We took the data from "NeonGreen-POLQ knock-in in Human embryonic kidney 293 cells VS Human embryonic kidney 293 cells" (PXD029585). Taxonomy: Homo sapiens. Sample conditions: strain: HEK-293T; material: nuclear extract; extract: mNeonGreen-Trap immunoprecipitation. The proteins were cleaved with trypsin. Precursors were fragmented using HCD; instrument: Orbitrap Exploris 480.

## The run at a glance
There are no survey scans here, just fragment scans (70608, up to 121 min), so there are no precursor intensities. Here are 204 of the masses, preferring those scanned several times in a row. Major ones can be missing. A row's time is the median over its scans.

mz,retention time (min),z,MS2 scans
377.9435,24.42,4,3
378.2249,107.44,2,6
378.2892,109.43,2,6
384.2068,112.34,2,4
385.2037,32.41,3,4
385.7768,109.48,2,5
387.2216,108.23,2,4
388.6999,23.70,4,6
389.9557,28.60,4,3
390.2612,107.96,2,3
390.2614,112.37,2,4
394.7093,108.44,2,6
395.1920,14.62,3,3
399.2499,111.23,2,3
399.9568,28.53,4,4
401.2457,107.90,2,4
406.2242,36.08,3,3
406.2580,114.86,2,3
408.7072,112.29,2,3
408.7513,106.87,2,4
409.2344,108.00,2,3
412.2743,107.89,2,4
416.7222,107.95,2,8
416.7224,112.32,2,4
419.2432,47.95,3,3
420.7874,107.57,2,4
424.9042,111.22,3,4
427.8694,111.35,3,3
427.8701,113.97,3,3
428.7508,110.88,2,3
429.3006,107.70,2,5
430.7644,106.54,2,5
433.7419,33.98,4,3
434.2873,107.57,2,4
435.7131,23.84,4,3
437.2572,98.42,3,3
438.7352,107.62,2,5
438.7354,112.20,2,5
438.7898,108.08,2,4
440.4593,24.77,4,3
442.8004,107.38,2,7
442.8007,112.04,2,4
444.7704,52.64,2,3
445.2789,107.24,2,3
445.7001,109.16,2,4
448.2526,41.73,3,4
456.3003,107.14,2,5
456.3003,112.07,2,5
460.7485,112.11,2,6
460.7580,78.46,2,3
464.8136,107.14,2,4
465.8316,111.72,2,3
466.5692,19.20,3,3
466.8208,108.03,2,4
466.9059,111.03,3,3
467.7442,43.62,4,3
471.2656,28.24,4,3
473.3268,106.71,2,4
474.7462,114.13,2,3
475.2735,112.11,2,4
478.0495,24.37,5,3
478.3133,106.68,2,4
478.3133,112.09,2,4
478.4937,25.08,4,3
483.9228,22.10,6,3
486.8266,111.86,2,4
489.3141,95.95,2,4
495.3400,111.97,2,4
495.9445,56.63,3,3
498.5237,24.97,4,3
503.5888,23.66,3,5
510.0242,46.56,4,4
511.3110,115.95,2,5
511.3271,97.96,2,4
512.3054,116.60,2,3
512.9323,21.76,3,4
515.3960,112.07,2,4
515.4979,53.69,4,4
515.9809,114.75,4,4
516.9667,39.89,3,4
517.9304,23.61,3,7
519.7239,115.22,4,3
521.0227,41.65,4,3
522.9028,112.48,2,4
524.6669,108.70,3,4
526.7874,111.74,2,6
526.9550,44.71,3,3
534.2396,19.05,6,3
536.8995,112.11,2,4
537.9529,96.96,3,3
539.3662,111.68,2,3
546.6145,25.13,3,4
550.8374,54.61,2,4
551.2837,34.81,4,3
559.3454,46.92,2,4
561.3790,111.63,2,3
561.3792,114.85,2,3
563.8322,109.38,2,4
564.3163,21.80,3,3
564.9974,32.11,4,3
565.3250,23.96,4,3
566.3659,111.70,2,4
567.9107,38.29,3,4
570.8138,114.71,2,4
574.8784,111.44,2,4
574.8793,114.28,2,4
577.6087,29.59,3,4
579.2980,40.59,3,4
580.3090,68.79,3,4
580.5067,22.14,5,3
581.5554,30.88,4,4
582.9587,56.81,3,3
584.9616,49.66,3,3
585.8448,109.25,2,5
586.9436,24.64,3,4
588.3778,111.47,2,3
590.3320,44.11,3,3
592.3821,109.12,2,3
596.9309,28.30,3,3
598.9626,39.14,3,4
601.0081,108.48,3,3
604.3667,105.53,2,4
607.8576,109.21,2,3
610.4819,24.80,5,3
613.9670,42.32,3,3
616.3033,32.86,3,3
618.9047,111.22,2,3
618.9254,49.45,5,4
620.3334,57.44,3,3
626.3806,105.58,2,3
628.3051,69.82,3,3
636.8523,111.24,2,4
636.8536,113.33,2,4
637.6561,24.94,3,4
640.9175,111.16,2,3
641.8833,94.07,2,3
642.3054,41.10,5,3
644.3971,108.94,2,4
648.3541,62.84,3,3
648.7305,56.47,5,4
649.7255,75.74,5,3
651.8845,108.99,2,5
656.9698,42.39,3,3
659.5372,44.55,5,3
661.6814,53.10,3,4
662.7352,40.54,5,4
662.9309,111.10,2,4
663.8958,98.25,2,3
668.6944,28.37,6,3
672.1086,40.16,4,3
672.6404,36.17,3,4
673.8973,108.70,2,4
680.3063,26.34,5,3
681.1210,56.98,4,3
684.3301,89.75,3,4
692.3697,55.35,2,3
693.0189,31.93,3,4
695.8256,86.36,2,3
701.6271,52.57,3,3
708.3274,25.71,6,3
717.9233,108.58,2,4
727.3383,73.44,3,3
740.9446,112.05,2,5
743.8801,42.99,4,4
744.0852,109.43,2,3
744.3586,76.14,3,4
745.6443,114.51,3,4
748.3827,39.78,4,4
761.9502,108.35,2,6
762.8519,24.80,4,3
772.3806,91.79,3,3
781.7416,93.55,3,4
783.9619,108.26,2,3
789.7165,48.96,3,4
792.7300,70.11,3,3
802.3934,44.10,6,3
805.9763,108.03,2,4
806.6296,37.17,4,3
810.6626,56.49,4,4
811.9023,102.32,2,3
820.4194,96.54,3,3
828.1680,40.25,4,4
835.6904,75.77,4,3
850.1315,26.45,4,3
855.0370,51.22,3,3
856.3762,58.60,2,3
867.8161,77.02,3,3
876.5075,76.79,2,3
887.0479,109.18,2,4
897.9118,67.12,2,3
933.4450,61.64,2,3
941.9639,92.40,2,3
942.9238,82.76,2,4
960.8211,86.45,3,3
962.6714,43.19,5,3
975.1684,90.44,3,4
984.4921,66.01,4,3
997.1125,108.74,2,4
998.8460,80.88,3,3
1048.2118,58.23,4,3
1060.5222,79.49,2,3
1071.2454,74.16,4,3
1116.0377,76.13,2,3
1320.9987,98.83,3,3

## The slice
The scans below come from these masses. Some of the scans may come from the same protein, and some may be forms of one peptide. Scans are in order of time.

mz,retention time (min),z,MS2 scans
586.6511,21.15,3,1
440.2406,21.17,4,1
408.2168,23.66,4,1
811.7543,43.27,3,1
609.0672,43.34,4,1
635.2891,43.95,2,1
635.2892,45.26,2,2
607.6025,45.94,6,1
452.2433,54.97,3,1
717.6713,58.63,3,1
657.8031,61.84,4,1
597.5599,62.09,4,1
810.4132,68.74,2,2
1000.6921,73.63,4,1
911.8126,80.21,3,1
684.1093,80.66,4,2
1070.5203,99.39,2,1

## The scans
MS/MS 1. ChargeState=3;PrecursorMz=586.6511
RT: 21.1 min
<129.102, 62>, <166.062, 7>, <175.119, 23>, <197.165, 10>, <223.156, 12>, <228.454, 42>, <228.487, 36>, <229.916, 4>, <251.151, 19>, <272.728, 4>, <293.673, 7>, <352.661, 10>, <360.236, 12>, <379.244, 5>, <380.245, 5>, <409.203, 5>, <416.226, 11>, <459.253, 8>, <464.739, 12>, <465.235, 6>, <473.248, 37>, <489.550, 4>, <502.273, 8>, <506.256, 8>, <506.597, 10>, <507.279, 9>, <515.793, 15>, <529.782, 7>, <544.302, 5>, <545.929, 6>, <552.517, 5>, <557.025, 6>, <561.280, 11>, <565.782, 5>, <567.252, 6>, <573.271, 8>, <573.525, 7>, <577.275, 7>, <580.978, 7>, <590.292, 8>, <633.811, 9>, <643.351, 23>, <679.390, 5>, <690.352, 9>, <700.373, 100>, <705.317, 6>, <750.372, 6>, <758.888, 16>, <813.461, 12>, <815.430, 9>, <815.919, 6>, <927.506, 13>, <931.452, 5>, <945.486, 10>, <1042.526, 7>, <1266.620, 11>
Potential peptides:
1. KLHISHDNIGGPEGKR	99%
Protein: Homeobox protein Hox-A5 (HOXA5, P20719)
Assigned peaks: 175.119 is y(1) +R, 360.236 is y(3) +GK, 293.673 is y(5)++ +PE, 643.351 is y(6) +G, 700.373 is y(7) +G, 813.461 is y(8) +I, 927.506 is y(9) +N, 1042.526 is y(10) +D, 590.292 is y(11)++ +H, 1266.620 is y(12) +S, 633.811 is y(12)++, 690.352 is y(13)++ +I, 758.888 is y(14)++ +H, 506.256 is y(14)+++, 815.430 is y(15)++ +L, 379.244 is b(3) +KLH, 416.226 is b(7)++, 945.486 is b(8) +N, 473.248 is b(8)++, 529.782 is b(9)++ +I, 750.372 is y(14)-NH3++, 464.739 is b(8)-NH3++, 580.978 is prec-NH3+++, 223.156 is internal-LH-CO, 251.151 is internal-LH

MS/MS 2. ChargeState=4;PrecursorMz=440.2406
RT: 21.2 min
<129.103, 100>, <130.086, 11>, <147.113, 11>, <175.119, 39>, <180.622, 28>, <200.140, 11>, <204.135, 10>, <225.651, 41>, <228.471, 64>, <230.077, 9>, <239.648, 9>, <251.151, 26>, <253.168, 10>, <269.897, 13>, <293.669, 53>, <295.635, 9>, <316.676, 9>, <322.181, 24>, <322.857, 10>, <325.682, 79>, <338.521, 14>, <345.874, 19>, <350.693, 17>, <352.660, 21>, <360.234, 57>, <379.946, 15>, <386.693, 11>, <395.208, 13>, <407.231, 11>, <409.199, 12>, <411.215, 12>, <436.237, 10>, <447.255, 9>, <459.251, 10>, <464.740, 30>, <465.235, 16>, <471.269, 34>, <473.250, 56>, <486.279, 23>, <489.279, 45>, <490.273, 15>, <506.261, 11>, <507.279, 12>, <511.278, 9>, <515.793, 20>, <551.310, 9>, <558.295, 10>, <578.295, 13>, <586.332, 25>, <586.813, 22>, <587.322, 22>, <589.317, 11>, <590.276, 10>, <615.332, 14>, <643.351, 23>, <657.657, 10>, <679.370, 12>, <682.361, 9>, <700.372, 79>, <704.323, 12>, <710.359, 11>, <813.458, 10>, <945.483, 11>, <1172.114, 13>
Same neutral mass as scan 1, at another charge and at about the same time. The peaks in common include that scan's b(8)++, y(1), y(3), y(5)++, y(6), y(7), y(8) and y(14)+++.
Potential peptides:
1. KLHISHDNIGGPEGKR	99%
Protein: Homeobox protein Hox-A5 (HOXA5, P20719)
Assigned peaks: 175.119 is y(1) +R, 360.234 is y(3) +GK, 180.622 is y(3)++, 489.279 is y(4) +E, 586.332 is y(5) +P, 293.669 is y(5)++, 643.351 is y(6) +G, 322.181 is y(6)++, 700.372 is y(7) +G, 350.693 is y(7)++, 813.458 is y(8) +I, 407.231 is y(8)++, 506.261 is y(14)+++, 379.946 is y(14)++++, 945.483 is b(8), 473.250 is b(8)++, 558.295 is b(10)++ +IG, 586.813 is b(11)++ +G, 471.269 is y(4)-H2O, 682.361 is y(7)-H2O, 464.740 is b(8)-NH3++, 578.295 is b(11)-NH3++, 230.077 is internal-DN, 251.151 is internal-LH

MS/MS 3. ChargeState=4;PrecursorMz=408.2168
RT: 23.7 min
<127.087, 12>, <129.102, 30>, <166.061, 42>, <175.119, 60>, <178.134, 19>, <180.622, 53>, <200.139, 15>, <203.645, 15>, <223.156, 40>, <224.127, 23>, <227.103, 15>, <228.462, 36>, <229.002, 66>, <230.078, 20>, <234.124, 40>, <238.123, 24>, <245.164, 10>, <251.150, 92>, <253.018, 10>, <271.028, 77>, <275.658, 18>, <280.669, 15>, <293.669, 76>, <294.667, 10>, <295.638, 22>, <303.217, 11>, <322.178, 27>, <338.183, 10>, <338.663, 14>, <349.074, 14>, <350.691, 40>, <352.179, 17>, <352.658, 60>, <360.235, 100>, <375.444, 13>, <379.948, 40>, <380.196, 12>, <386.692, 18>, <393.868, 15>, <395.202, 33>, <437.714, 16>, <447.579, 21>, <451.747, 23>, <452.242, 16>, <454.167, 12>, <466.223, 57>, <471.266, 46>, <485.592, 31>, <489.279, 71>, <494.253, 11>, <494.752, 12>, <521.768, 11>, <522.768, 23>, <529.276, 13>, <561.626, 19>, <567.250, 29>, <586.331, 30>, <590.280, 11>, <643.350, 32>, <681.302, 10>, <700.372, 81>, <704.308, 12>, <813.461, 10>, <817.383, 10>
Relative to scan 1, the neutral mass is about 128.09 Da lighter. The peaks in common include that scan's y(1), y(3), y(5)++, y(6), y(7) and y(8). Shifted by that mass, divided by the ion's charge: scan 1's b(3) to 251.150 (b(2) here), b(7)++ to 352.179 (b(6)++ here).
Potential peptides:
1. LHISHDNIGGPEGKR	99%
Protein: Homeobox protein Hox-A5 (HOXA5, P20719)
Assigned peaks: 175.119 is y(1) +R, 303.217 is y(2) +K, 360.235 is y(3) +G, 180.622 is y(3)++, 489.279 is y(4) +E, 586.331 is y(5) +P, 293.669 is y(5)++, 643.350 is y(6) +G, 322.178 is y(6)++, 700.372 is y(7) +G, 350.691 is y(7)++, 813.461 is y(8) +I, 521.768 is y(10)++ +DN, 393.868 is y(11)+++ +H, 379.948 is y(14)++++ +HIS, 251.150 is b(2) +LH, 294.667 is b(5)++ +ISH, 352.179 is b(6)++ +D, 494.253 is b(9)++ +NIG, 522.768 is b(10)++ +G, 471.266 is y(4)-H2O, 223.156 is a(2), 227.103 is internal-PE, 230.078 is internal-DN, 338.183 is internal-HIS, 454.167 is internal-SHDN, 380.196 is y(14)++++ 13C, 494.752 is b(9)++ 13C

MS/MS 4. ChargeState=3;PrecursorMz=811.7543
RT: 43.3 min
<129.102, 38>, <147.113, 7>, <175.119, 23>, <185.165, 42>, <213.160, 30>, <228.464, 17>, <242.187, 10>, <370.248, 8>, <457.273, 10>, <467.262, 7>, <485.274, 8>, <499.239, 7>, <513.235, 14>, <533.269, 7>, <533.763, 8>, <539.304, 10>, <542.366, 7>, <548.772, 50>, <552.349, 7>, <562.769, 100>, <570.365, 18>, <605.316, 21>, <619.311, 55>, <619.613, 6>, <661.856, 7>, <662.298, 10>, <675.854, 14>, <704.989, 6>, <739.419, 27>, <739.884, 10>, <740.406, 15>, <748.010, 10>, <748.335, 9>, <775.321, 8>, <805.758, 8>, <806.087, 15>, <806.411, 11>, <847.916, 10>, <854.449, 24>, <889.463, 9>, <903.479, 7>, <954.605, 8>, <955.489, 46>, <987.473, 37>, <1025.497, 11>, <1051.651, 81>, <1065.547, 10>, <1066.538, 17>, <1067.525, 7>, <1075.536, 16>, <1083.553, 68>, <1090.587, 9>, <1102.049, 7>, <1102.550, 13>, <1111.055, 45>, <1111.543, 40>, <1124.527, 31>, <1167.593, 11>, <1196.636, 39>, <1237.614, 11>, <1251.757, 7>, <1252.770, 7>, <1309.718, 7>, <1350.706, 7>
Potential peptides:
1. VLATEDRSDHLIQTDTVNLHR	99%
Protein: Ras-related protein Rab-9A (RAB9A, P51151)
Assigned peaks: 175.119 is y(1) +R, 539.304 is y(4) +NLH, 739.419 is y(6) +TV, 854.449 is y(7) +D, 955.489 is y(8) +T, 1083.553 is y(9) +Q, 1196.636 is y(10) +I, 1309.718 is y(11) +L, 1075.536 is y(18)++, 1111.055 is y(19)++ +A, 1167.593 is y(20)++ +L, 213.160 is b(2) +VL, 987.473 is b(9), 1124.527 is b(10) +H, 562.769 is b(10)++, 1237.614 is b(11) +L, 619.311 is b(11)++, 1350.706 is b(12) +I, 675.854 is b(12)++, 739.884 is b(13)++ +Q, 847.916 is b(15)++ +TD, 1065.547 is y(9)-H2O, 533.269 is y(9)-H2O++, 533.763 is y(9)-NH3++, 1102.049 is y(19)-H2O++, 185.165 is a(2), 1102.550 is y(19)-H2O++ 13C

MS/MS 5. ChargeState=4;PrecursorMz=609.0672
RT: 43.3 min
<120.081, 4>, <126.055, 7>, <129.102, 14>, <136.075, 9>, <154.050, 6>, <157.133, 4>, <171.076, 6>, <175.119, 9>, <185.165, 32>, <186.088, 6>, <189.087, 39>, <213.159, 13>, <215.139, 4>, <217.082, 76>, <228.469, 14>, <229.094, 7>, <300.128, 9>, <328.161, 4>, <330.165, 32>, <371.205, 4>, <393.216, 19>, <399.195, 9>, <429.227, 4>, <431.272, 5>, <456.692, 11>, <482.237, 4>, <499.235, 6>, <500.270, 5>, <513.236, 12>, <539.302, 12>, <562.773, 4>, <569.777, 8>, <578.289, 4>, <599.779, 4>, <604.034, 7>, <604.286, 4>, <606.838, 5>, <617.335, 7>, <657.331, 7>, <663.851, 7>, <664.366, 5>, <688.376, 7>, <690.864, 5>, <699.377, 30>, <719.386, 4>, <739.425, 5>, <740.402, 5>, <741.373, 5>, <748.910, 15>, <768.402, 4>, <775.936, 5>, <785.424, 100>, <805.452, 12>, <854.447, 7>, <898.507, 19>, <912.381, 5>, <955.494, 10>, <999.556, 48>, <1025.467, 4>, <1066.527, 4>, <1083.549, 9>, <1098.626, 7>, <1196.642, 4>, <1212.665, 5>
Same neutral mass as scan 4, at another charge and at about the same time. Recurring here: that scan's b(10)++, y(1), y(4), y(6), y(7), y(8), y(9) and y(10).
Potential peptides:
1. VLATEDRSDHLIQTDTVNLHR	99%
Protein: Ras-related protein Rab-9A (RAB9A, P51151)
Assigned peaks: 175.119 is y(1) +R, 539.302 is y(4) +NLH, 739.425 is y(6) +TV, 854.447 is y(7) +D, 955.494 is y(8) +T, 1083.549 is y(9) +Q, 1196.642 is y(10) +I, 213.159 is b(2) +VL, 785.424 is b(7), 393.216 is b(7)++, 562.773 is b(10)++ +SDH, 1066.527 is y(9)-NH3, 768.402 is b(7)-NH3, 185.165 is a(2)
Another precursor seems to contribute: SELVANNVTLPAGEQRK (3+), giving 217.082 is b(2), 330.165 is b(3), 431.272 is y(3), 500.270 is b(5), 617.335 is y(5), 688.376 is y(6), 898.507 is y(8), 999.556 is y(9), 1098.626 is y(10), 1212.665 is y(11)

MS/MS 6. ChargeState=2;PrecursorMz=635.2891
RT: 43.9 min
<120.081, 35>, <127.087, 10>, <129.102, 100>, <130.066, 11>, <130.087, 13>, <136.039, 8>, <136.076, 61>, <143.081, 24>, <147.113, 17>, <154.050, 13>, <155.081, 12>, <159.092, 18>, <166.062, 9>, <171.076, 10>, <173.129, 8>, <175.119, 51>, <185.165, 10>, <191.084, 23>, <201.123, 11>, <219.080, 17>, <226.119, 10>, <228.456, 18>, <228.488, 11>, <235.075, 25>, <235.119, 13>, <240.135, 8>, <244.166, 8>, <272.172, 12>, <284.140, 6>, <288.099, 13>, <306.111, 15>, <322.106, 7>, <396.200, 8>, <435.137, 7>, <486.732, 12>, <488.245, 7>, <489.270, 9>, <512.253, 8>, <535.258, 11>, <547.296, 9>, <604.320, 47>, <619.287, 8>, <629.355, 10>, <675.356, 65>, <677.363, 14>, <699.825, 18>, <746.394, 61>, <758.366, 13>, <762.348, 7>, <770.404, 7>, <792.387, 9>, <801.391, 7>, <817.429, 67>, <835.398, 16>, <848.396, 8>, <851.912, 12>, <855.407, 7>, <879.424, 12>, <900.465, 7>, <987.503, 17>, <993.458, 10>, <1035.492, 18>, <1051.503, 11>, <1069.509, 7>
Potential peptides:
1. SMSM(ox)AAAGGAFRP	95%
2. SM(ox)SMAAAGGAFRP	5%
Protein: Homeobox protein Hox-A5 (HOXA5, P20719)
Assigned peaks (first sequence): 272.172 is y(2) +RP, 547.296 is y(5) +GAF, 604.320 is y(6) +G, 675.356 is y(7) +A, 746.394 is y(8) +A, 817.429 is y(9) +A, 1051.503 is y(11) +SM(ox), 219.080 is b(2) +SM, 306.111 is b(3) +S, 900.465 is y(10)-CH4SO, 987.503 is y(11)-CH4SO, 288.099 is b(3)-H2O, 435.137 is b(4)-H2O, 191.084 is a(2), 120.081 is F immonium

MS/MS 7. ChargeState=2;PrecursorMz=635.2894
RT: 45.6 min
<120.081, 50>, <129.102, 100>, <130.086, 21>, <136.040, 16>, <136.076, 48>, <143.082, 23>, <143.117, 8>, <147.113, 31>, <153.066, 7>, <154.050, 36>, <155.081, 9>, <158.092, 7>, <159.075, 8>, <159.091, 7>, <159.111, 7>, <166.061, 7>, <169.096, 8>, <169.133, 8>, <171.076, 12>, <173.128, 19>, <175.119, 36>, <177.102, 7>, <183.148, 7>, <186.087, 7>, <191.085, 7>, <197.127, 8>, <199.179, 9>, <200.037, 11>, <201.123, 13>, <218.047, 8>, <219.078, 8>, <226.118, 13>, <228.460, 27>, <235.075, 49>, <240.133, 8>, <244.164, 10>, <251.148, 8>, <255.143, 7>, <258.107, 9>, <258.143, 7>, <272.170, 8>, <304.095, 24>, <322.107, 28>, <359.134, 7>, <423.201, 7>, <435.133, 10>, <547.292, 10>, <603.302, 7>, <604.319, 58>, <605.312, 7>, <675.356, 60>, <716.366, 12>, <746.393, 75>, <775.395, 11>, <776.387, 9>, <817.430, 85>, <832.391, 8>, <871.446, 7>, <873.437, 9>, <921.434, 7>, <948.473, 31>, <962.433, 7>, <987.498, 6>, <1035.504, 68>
Same precursor as scan 6, but 2 min later. A modification may sit on another residue here, which would move the fragments between the two sites. The peaks in common include that scan's y(2), y(5), y(6), y(7), y(8) and y(9).
Potential peptides:
1. SM(ox)SMAAAGGAFRP	99%
Protein: Homeobox protein Hox-A5 (HOXA5, P20719)
Assigned peaks: 272.170 is y(2) +RP, 547.292 is y(5) +GAF, 604.319 is y(6) +G, 675.356 is y(7) +A, 746.393 is y(8) +A, 817.430 is y(9) +A, 948.473 is y(10) +M, 1035.504 is y(11) +S, 235.075 is b(2) +SM(ox), 322.107 is b(3) +S, 255.143 is y(2)-NH3, 171.076 is b(2)-CH4SO, 258.107 is b(3)-CH4SO, 304.095 is b(3)-H2O, 435.133 is b(4)-H2O, 143.082 is internal-AA, 186.087 is internal-AGG, 191.085 is internal-SM-CO, 219.078 is internal-SM, 120.081 is F immonium

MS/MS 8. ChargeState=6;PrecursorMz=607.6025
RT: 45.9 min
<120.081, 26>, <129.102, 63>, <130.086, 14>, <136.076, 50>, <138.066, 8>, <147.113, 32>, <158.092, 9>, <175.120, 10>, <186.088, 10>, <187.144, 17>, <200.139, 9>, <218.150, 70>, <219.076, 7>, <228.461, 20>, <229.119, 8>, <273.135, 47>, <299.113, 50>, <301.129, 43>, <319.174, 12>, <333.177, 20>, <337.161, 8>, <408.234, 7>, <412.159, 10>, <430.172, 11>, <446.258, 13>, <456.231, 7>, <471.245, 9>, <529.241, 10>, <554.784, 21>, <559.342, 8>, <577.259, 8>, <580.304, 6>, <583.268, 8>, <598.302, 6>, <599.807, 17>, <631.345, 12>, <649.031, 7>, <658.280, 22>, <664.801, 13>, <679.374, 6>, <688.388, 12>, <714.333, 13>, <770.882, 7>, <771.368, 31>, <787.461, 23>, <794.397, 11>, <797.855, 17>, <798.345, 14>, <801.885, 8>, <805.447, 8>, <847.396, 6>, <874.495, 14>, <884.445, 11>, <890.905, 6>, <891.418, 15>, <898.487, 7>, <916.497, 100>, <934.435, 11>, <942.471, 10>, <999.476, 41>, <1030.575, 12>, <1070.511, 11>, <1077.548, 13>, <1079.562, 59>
Potential peptides:
1. YPNGPDYQLHNYGDHSSVSEQFRDSASMHSGR with an M+2 precursor	80%
2. YPN(deam)GPDYQLHNYGDHSSVSEQFRDSASMHSGR with an M+1 precursor	5%
Protein: Homeobox protein Hox-A5 (HOXA5, P20719)
Assigned peaks (first sequence): 175.120 is y(1) +R, 319.174 is y(3) +SG, 456.231 is y(4) +H, 797.855 is y(14)++, 847.396 is y(15)++ +V, 890.905 is y(16)++ +S, 934.435 is y(17)++ +S, 529.241 is b(5), 158.092 is y(1)-NH3, 120.081 is F immonium, 136.076 is Y immonium

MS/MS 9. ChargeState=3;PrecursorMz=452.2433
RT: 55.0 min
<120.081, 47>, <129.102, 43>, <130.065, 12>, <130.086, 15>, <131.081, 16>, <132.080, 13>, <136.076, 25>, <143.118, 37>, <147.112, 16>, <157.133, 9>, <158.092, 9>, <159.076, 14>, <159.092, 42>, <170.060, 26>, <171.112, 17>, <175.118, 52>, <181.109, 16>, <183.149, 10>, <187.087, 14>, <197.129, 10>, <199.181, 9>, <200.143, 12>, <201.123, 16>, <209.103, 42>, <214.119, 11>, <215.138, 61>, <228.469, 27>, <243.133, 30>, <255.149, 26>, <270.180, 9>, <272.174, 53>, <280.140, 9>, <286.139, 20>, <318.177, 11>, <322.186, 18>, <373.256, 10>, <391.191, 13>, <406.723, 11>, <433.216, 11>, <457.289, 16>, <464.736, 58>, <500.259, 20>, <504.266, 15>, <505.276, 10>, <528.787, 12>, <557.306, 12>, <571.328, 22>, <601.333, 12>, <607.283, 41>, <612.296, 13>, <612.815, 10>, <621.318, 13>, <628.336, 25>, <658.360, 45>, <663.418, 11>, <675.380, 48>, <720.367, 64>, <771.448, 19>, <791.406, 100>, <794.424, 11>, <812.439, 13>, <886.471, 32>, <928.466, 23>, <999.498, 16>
Potential peptides:
1. IEIAHALCLSER	99%
Protein: Homeobox protein Hox-A5 (HOXA5, P20719) (or a close relative)
Assigned peaks: 175.118 is y(1) +R, 391.191 is y(3) +SE, 607.283 is y(5) +CL, 720.367 is y(6) +L, 791.406 is y(7) +A, 928.466 is y(8) +H, 464.736 is y(8)++, 999.498 is y(9) +A, 500.259 is y(9)++, 621.318 is y(11)++ +EI, 243.133 is b(2) +IE, 318.177 is b(6)++, 158.092 is y(1)-NH3, 215.138 is a(2), 280.140 is internal-AHA, 322.186 is internal-IAH

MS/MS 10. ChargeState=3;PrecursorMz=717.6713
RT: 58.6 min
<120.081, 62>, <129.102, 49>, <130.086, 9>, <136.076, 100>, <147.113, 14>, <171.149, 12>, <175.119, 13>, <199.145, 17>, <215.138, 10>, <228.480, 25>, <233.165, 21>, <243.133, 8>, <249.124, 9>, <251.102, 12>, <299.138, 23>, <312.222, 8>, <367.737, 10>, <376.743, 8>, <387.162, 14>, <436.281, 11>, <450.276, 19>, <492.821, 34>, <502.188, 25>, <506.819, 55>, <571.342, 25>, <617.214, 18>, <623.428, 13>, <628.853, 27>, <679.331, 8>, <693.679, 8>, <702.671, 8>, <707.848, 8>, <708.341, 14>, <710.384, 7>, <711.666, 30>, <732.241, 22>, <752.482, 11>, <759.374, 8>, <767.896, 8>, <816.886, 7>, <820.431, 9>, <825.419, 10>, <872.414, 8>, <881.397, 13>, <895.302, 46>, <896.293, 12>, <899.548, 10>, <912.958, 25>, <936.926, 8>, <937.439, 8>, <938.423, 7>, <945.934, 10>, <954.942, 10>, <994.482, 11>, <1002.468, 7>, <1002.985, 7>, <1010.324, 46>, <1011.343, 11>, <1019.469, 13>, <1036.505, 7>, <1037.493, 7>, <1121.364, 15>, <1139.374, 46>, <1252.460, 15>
Potential peptides:
1. DEVYSKYYTPVPCESATAK	40%
2. NSLESSGVRTTKNEEENEK	10%
Protein: Signal transducer and activator of transcription 5B (STAT5B, P51692), if the peptide is right
Assigned peaks (first sequence): 147.113 is y(1) +K, 679.331 is y(18)+++, 881.397 is b(15)++, 129.102 is y(1)-H2O, 130.086 is y(1)-NH3, 711.666 is prec-H2O+++, 136.076 is Y immonium

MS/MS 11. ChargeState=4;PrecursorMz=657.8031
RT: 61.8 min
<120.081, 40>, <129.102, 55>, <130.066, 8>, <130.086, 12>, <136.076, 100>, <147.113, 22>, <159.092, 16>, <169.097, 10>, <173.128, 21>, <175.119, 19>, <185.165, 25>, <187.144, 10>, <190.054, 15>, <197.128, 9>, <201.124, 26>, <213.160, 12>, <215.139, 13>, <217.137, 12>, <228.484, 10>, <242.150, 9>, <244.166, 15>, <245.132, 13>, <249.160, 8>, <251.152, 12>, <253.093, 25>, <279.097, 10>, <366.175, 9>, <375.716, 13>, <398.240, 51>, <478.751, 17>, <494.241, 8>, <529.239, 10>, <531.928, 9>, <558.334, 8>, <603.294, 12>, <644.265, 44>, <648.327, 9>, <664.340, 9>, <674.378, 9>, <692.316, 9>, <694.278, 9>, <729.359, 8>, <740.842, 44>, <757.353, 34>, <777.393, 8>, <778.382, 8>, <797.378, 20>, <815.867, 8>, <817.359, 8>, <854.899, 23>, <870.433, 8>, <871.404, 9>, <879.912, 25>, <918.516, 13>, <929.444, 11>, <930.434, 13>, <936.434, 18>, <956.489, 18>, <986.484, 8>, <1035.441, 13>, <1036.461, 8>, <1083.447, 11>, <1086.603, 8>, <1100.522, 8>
Potential peptides:
1. HDLYDIYDLPDRGFEDHEPGPK	99%
Protein: Zinc finger CCCH domain-containing protein 10 (ZC3H10, Q96K80)
Assigned peaks: 147.113 is y(1) +K, 244.166 is y(2) +P, 398.240 is y(4) +PG, 664.340 is y(6) +HE, 692.316 is y(12)++, 740.842 is y(13)++ +P, 494.241 is y(13)+++, 797.378 is y(14)++ +L, 531.928 is y(14)+++, 854.899 is y(15)++ +D, 936.434 is y(16)++ +Y, 253.093 is b(2) +HD, 366.175 is b(3) +L, 529.239 is b(4) +Y, 644.265 is b(5) +D, 757.353 is b(6) +I, 1035.441 is b(8) +YD, 129.102 is y(1)-H2O, 130.086 is y(1)-NH3, 729.359 is a(6), 279.097 is internal-YD, 120.081 is F immonium, 136.076 is Y immonium

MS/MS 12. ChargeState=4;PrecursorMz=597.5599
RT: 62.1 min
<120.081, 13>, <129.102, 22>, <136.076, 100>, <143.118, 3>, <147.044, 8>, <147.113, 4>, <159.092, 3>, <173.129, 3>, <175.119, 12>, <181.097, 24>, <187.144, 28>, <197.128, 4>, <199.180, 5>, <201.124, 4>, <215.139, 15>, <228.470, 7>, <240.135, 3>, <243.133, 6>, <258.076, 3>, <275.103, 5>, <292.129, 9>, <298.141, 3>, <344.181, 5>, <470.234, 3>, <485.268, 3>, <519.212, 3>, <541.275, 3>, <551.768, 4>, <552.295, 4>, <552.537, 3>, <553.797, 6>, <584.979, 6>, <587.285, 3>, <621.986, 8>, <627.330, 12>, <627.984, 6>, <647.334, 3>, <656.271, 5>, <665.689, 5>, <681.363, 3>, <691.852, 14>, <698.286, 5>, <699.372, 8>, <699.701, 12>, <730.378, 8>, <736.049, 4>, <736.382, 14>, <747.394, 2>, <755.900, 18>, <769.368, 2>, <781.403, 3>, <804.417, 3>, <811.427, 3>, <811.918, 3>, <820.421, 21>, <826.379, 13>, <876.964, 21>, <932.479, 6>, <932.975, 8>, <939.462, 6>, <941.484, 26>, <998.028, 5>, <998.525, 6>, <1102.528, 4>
Potential peptides:
1. YQTLELEKEFHFNRYLTR	99%
Protein: Homeobox protein Hox-A5 (HOXA5, P20719) (or a close relative)
Assigned peaks: 175.119 is y(1) +R, 485.268 is y(7)++, 553.797 is y(8)++ +H, 627.330 is y(9)++ +F, 691.852 is y(10)++ +E, 755.900 is y(11)++ +K, 820.421 is y(12)++ +E, 876.964 is y(13)++ +L, 584.979 is y(13)+++, 941.484 is y(14)++ +E, 998.028 is y(15)++ +L, 665.689 is y(15)+++, 699.372 is y(16)+++ +T, 292.129 is b(2) +YQ, 747.394 is y(11)-NH3++, 932.479 is y(14)-H2O++, 932.975 is y(14)-NH3++, 275.103 is b(2)-NH3, 730.378 is b(6)-H2O, 187.144 is internal-TL-CO, 197.128 is internal-TL-H2O, 215.139 is internal-TL, 243.133 is internal-LE, 344.181 is internal-TLE, 120.081 is F immonium, 136.076 is Y immonium, 699.701 is y(16)+++ 13C, 998.525 is y(15)++ 13C

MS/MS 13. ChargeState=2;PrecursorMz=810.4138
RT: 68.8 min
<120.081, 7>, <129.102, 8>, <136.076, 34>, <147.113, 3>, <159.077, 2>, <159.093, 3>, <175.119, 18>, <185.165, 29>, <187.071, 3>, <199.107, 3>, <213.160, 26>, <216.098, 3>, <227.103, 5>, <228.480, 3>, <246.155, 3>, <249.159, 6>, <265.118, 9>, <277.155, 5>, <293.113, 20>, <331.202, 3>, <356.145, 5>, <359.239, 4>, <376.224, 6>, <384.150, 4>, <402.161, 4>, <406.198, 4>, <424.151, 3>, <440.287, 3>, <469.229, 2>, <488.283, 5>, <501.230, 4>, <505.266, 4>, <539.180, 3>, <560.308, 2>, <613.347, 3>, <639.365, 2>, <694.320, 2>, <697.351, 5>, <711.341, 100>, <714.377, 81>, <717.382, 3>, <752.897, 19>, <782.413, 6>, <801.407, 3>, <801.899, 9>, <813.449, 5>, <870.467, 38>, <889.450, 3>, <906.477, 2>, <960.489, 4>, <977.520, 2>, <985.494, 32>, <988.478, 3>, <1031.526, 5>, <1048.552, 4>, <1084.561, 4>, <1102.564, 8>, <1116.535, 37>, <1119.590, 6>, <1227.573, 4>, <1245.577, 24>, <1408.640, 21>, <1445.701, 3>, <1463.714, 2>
Potential peptides:
1. DATNVAAAFEEAVRR	99%
Protein: Ras-related protein Rab-9A (RAB9A, P51151)
Assigned peaks: 175.119 is y(1) +R, 906.477 is y(7), 977.520 is y(8) +A, 1048.552 is y(9) +A, 1119.590 is y(10) +A, 717.382 is y(13)++ +TNV, 752.897 is y(14)++ +A, 187.071 is b(2) +DA, 402.161 is b(4) +TN, 501.230 is b(5) +V, 1445.701 is b(14), 613.347 is y(5)-NH3, 889.450 is y(7)-NH3, 960.489 is y(8)-NH3, 1031.526 is y(9)-NH3, 1102.564 is y(10)-NH3, 384.150 is b(4)-H2O, 159.077 is a(2), 801.407 is prec-H2O++, 801.899 is prec-NH3++, 120.081 is F immonium

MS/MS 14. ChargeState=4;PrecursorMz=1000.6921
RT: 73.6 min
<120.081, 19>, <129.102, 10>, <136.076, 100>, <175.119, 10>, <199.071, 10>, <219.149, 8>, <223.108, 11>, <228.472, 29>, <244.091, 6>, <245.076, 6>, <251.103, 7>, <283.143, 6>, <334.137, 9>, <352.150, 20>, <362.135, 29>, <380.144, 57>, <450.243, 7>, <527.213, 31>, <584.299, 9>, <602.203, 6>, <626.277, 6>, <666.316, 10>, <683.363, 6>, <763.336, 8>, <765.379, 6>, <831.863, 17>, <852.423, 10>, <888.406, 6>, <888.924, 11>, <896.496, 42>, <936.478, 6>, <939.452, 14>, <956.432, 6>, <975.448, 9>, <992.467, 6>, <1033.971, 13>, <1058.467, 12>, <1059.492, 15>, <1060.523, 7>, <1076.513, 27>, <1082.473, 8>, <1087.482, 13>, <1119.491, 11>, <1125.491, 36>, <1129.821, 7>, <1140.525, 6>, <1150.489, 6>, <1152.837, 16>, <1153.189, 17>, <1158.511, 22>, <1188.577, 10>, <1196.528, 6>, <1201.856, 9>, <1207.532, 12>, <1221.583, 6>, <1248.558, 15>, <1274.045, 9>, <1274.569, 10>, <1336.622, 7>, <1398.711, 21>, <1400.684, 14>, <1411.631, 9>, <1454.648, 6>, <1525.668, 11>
Potential peptides:
1. (ac)-SSYFVNSFCGRYPNGPDYQLHNYGDHSSVSEQFR	99%
Protein: Homeobox protein Hox-A5 (HOXA5, P20719)
Assigned peaks: 175.119 is y(1) +R, 450.243 is y(3) +QF, 666.316 is y(5) +SE, 765.379 is y(6) +V, 852.423 is y(7) +S, 939.452 is y(8) +S, 1076.513 is y(9) +H, 1248.558 is y(11) +GD, 1411.631 is y(12) +Y, 1525.668 is y(13) +N, 763.336 is y(13)++, 831.863 is y(14)++ +H, 888.406 is y(15)++ +L, 1033.971 is y(17)++ +YQ, 1274.045 is y(22)++, 1058.467 is y(27)+++, 1087.482 is y(28)+++ +S, 1125.491 is y(29)+++ +N, 1158.511 is y(30)+++ +V, 1207.532 is y(31)+++ +F, 380.144 is b(3) +(ac)-SSY, 527.213 is b(4) +F, 626.277 is b(5) +V, 1059.492 is y(9)-NH3, 1082.473 is y(18)-H2O++, 199.071 is b(2)-H2O, 362.135 is b(3)-H2O, 352.150 is a(3), 223.108 is internal-SY-CO, 251.103 is internal-SY, 120.081 is F immonium, 136.076 is Y immonium

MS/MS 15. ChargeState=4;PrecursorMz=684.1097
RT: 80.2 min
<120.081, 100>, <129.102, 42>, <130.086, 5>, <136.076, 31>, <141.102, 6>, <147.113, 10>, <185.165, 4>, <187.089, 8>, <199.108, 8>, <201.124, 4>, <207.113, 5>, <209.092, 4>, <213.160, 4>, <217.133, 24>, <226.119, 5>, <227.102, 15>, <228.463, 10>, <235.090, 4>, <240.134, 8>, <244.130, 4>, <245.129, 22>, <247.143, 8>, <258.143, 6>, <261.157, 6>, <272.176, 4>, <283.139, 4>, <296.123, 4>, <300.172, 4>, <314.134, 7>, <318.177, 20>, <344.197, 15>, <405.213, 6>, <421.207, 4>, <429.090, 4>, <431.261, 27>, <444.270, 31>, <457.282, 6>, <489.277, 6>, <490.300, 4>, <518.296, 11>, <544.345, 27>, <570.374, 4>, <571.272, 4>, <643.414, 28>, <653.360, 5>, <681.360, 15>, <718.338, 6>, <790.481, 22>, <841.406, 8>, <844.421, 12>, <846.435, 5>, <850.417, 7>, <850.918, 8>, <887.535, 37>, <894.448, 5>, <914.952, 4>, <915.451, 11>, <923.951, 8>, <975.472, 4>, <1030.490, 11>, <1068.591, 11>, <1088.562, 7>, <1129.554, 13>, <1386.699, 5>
Potential peptides:
1. KEFIYYADVKEPESFPFVILGNK	99%
Protein: Ras-related protein Rab-9A (RAB9A, P51151)
Assigned peaks: 147.113 is y(1) +K, 261.157 is y(2) +N, 318.177 is y(3) +G, 431.261 is y(4) +L, 544.345 is y(5) +I, 643.414 is y(6) +V, 790.481 is y(7) +F, 887.535 is y(8) +P, 444.270 is y(8)++, 258.143 is b(2) +KE, 405.213 is b(3) +F, 518.296 is b(4) +I, 681.360 is b(5) +Y, 844.421 is b(6) +Y, 915.451 is b(7) +A, 1030.490 is b(8) +D, 1129.554 is b(9) +V, 1386.699 is b(11) +KE, 850.417 is b(14)++ +PES, 923.951 is b(15)++ +F, 129.102 is y(1)-H2O, 130.086 is y(1)-NH3, 244.130 is y(2)-NH3, 240.134 is b(2)-H2O, 841.406 is b(14)-H2O++, 914.952 is b(15)-H2O++, 490.300 is a(4), 185.165 is internal-VI-CO, 199.108 is internal-EP-CO, 209.092 is internal-EP-H2O, 213.160 is internal-VI, 217.133 is internal-FP-CO, 227.102 is internal-EP, 245.129 is internal-FP, 247.143 is internal-FV, 296.123 is internal-PES-H2O, 314.134 is internal-PES, 344.197 is internal-PFV, 457.282 is internal-PFVI, 120.081 is F immonium, 136.076 is Y immonium, 850.918 is b(14)++ 13C

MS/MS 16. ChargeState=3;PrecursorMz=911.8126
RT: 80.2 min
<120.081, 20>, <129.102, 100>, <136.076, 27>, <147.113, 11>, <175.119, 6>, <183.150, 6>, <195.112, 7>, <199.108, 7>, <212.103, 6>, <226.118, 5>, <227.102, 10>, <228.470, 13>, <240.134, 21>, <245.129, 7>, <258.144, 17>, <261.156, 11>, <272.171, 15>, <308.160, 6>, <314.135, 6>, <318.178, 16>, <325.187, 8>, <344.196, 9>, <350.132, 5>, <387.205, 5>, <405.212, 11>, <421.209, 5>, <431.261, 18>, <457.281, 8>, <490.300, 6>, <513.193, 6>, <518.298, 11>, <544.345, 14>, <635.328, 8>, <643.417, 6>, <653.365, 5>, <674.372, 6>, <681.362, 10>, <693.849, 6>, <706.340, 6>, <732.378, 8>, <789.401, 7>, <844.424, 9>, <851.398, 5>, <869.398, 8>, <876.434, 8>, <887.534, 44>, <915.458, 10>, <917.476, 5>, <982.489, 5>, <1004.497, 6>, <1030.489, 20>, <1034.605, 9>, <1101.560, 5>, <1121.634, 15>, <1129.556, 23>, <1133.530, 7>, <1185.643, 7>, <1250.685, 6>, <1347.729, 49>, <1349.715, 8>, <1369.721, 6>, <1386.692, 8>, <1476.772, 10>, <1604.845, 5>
Same neutral mass as scan 15, at another charge and at about the same time. Shared peaks include that scan's b(11), y(1), y(2), y(3), y(4), y(5), y(6) and y(8).
Potential peptides:
1. KEFIYYADVKEPESFPFVILGNK	99%
Protein: Ras-related protein Rab-9A (RAB9A, P51151)
Assigned peaks: 147.113 is y(1) +K, 261.156 is y(2) +N, 318.178 is y(3) +G, 431.261 is y(4) +L, 544.345 is y(5) +I, 643.417 is y(6) +V, 887.534 is y(8) +PF, 1034.605 is y(9) +F, 1121.634 is y(10) +S, 1250.685 is y(11) +E, 1347.729 is y(12) +P, 674.372 is y(12)++, 1476.772 is y(13) +E, 258.144 is b(2) +KE, 405.212 is b(3) +F, 518.298 is b(4) +I, 681.362 is b(5) +Y, 844.424 is b(6) +Y, 915.458 is b(7) +A, 1030.489 is b(8) +D, 1129.556 is b(9) +V, 1386.692 is b(11) +KE, 693.849 is b(11)++, 129.102 is y(1)-H2O, 240.134 is b(2)-H2O, 387.205 is b(3)-H2O, 490.300 is a(4), 653.365 is a(5), 1101.560 is a(9), 199.108 is internal-EP-CO, 227.102 is internal-EP, 245.129 is internal-FP, 314.135 is internal-PES, 344.196 is internal-PFV, 350.132 is internal-YAD, 457.281 is internal-PFVI, 120.081 is F immonium, 136.076 is Y immonium

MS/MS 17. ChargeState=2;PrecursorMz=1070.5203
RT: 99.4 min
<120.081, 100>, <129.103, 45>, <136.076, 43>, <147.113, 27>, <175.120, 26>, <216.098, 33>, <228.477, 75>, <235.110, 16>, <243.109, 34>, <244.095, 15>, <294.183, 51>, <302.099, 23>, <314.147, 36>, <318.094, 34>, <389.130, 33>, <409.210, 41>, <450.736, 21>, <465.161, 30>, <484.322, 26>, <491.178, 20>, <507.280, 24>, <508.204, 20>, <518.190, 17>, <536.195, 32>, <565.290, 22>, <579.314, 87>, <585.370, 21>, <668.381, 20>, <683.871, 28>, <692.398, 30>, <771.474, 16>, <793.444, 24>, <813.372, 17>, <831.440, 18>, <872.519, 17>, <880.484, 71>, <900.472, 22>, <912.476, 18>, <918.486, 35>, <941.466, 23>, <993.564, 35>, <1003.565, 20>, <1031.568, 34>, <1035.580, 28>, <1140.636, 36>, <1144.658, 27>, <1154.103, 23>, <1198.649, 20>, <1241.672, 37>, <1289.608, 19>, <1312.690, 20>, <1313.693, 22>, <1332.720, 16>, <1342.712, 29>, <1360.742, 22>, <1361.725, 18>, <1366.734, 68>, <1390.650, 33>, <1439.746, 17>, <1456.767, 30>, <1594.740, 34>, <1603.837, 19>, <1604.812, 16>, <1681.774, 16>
Potential peptides: not identified

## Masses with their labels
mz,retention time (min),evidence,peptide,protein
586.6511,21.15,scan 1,KLHISHDNIGGPEGKR,HOXA5
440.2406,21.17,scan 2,KLHISHDNIGGPEGKR,HOXA5
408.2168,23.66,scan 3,LHISHDNIGGPEGKR,HOXA5
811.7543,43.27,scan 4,VLATEDRSDHLIQTDTVNLHR,RAB9A
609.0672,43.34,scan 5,VLATEDRSDHLIQTDTVNLHR,RAB9A
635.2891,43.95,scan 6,SMSM(ox)AAAGGAFRP (site uncertain),HOXA5
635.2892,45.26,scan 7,SM(ox)SMAAAGGAFRP,HOXA5
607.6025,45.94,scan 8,YPNGPDYQLHNYGDHSSVSEQFRDSASMHSGR with an M+2 precursor (uncertain),HOXA5
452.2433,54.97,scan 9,IEIAHALCLSER,HOXA5 (or a close relative)
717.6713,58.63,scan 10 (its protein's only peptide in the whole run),DEVYSKYYTPVPCESATAK (only a guess),"STAT5B, if the peptide is right (rests on one peptide)"
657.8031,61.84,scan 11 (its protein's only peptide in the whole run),HDLYDIYDLPDRGFEDHEPGPK,ZC3H10 (rests on one peptide)
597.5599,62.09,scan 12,YQTLELEKEFHFNRYLTR,HOXA5 (or a close relative)
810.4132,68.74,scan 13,DATNVAAAFEEAVRR,RAB9A
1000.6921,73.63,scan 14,(ac)-SSYFVNSFCGRYPNGPDYQLHNYGDHSSVSEQFR,HOXA5
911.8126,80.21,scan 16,KEFIYYADVKEPESFPFVILGNK,RAB9A
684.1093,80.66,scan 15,KEFIYYADVKEPESFPFVILGNK,RAB9A
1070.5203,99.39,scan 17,unassigned,-

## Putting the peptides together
- Scans 1, 2, 3, 6, 7, 8, 9, 12 and 14: 7 peptides of Homeobox protein Hox-A5 (HOXA5, P20719). These scans cover residues 2-44, 182-197, 205-222, 226-237 and 258-270 of its 270 residues. 2 of the peptides could also come from a close relative.
- Scans 4, 5, 13, 15 and 16: 3 peptides of Ras-related protein Rab-9A (RAB9A, P51151). These scans cover residues 103-125 and 157-192 of its 201 residues.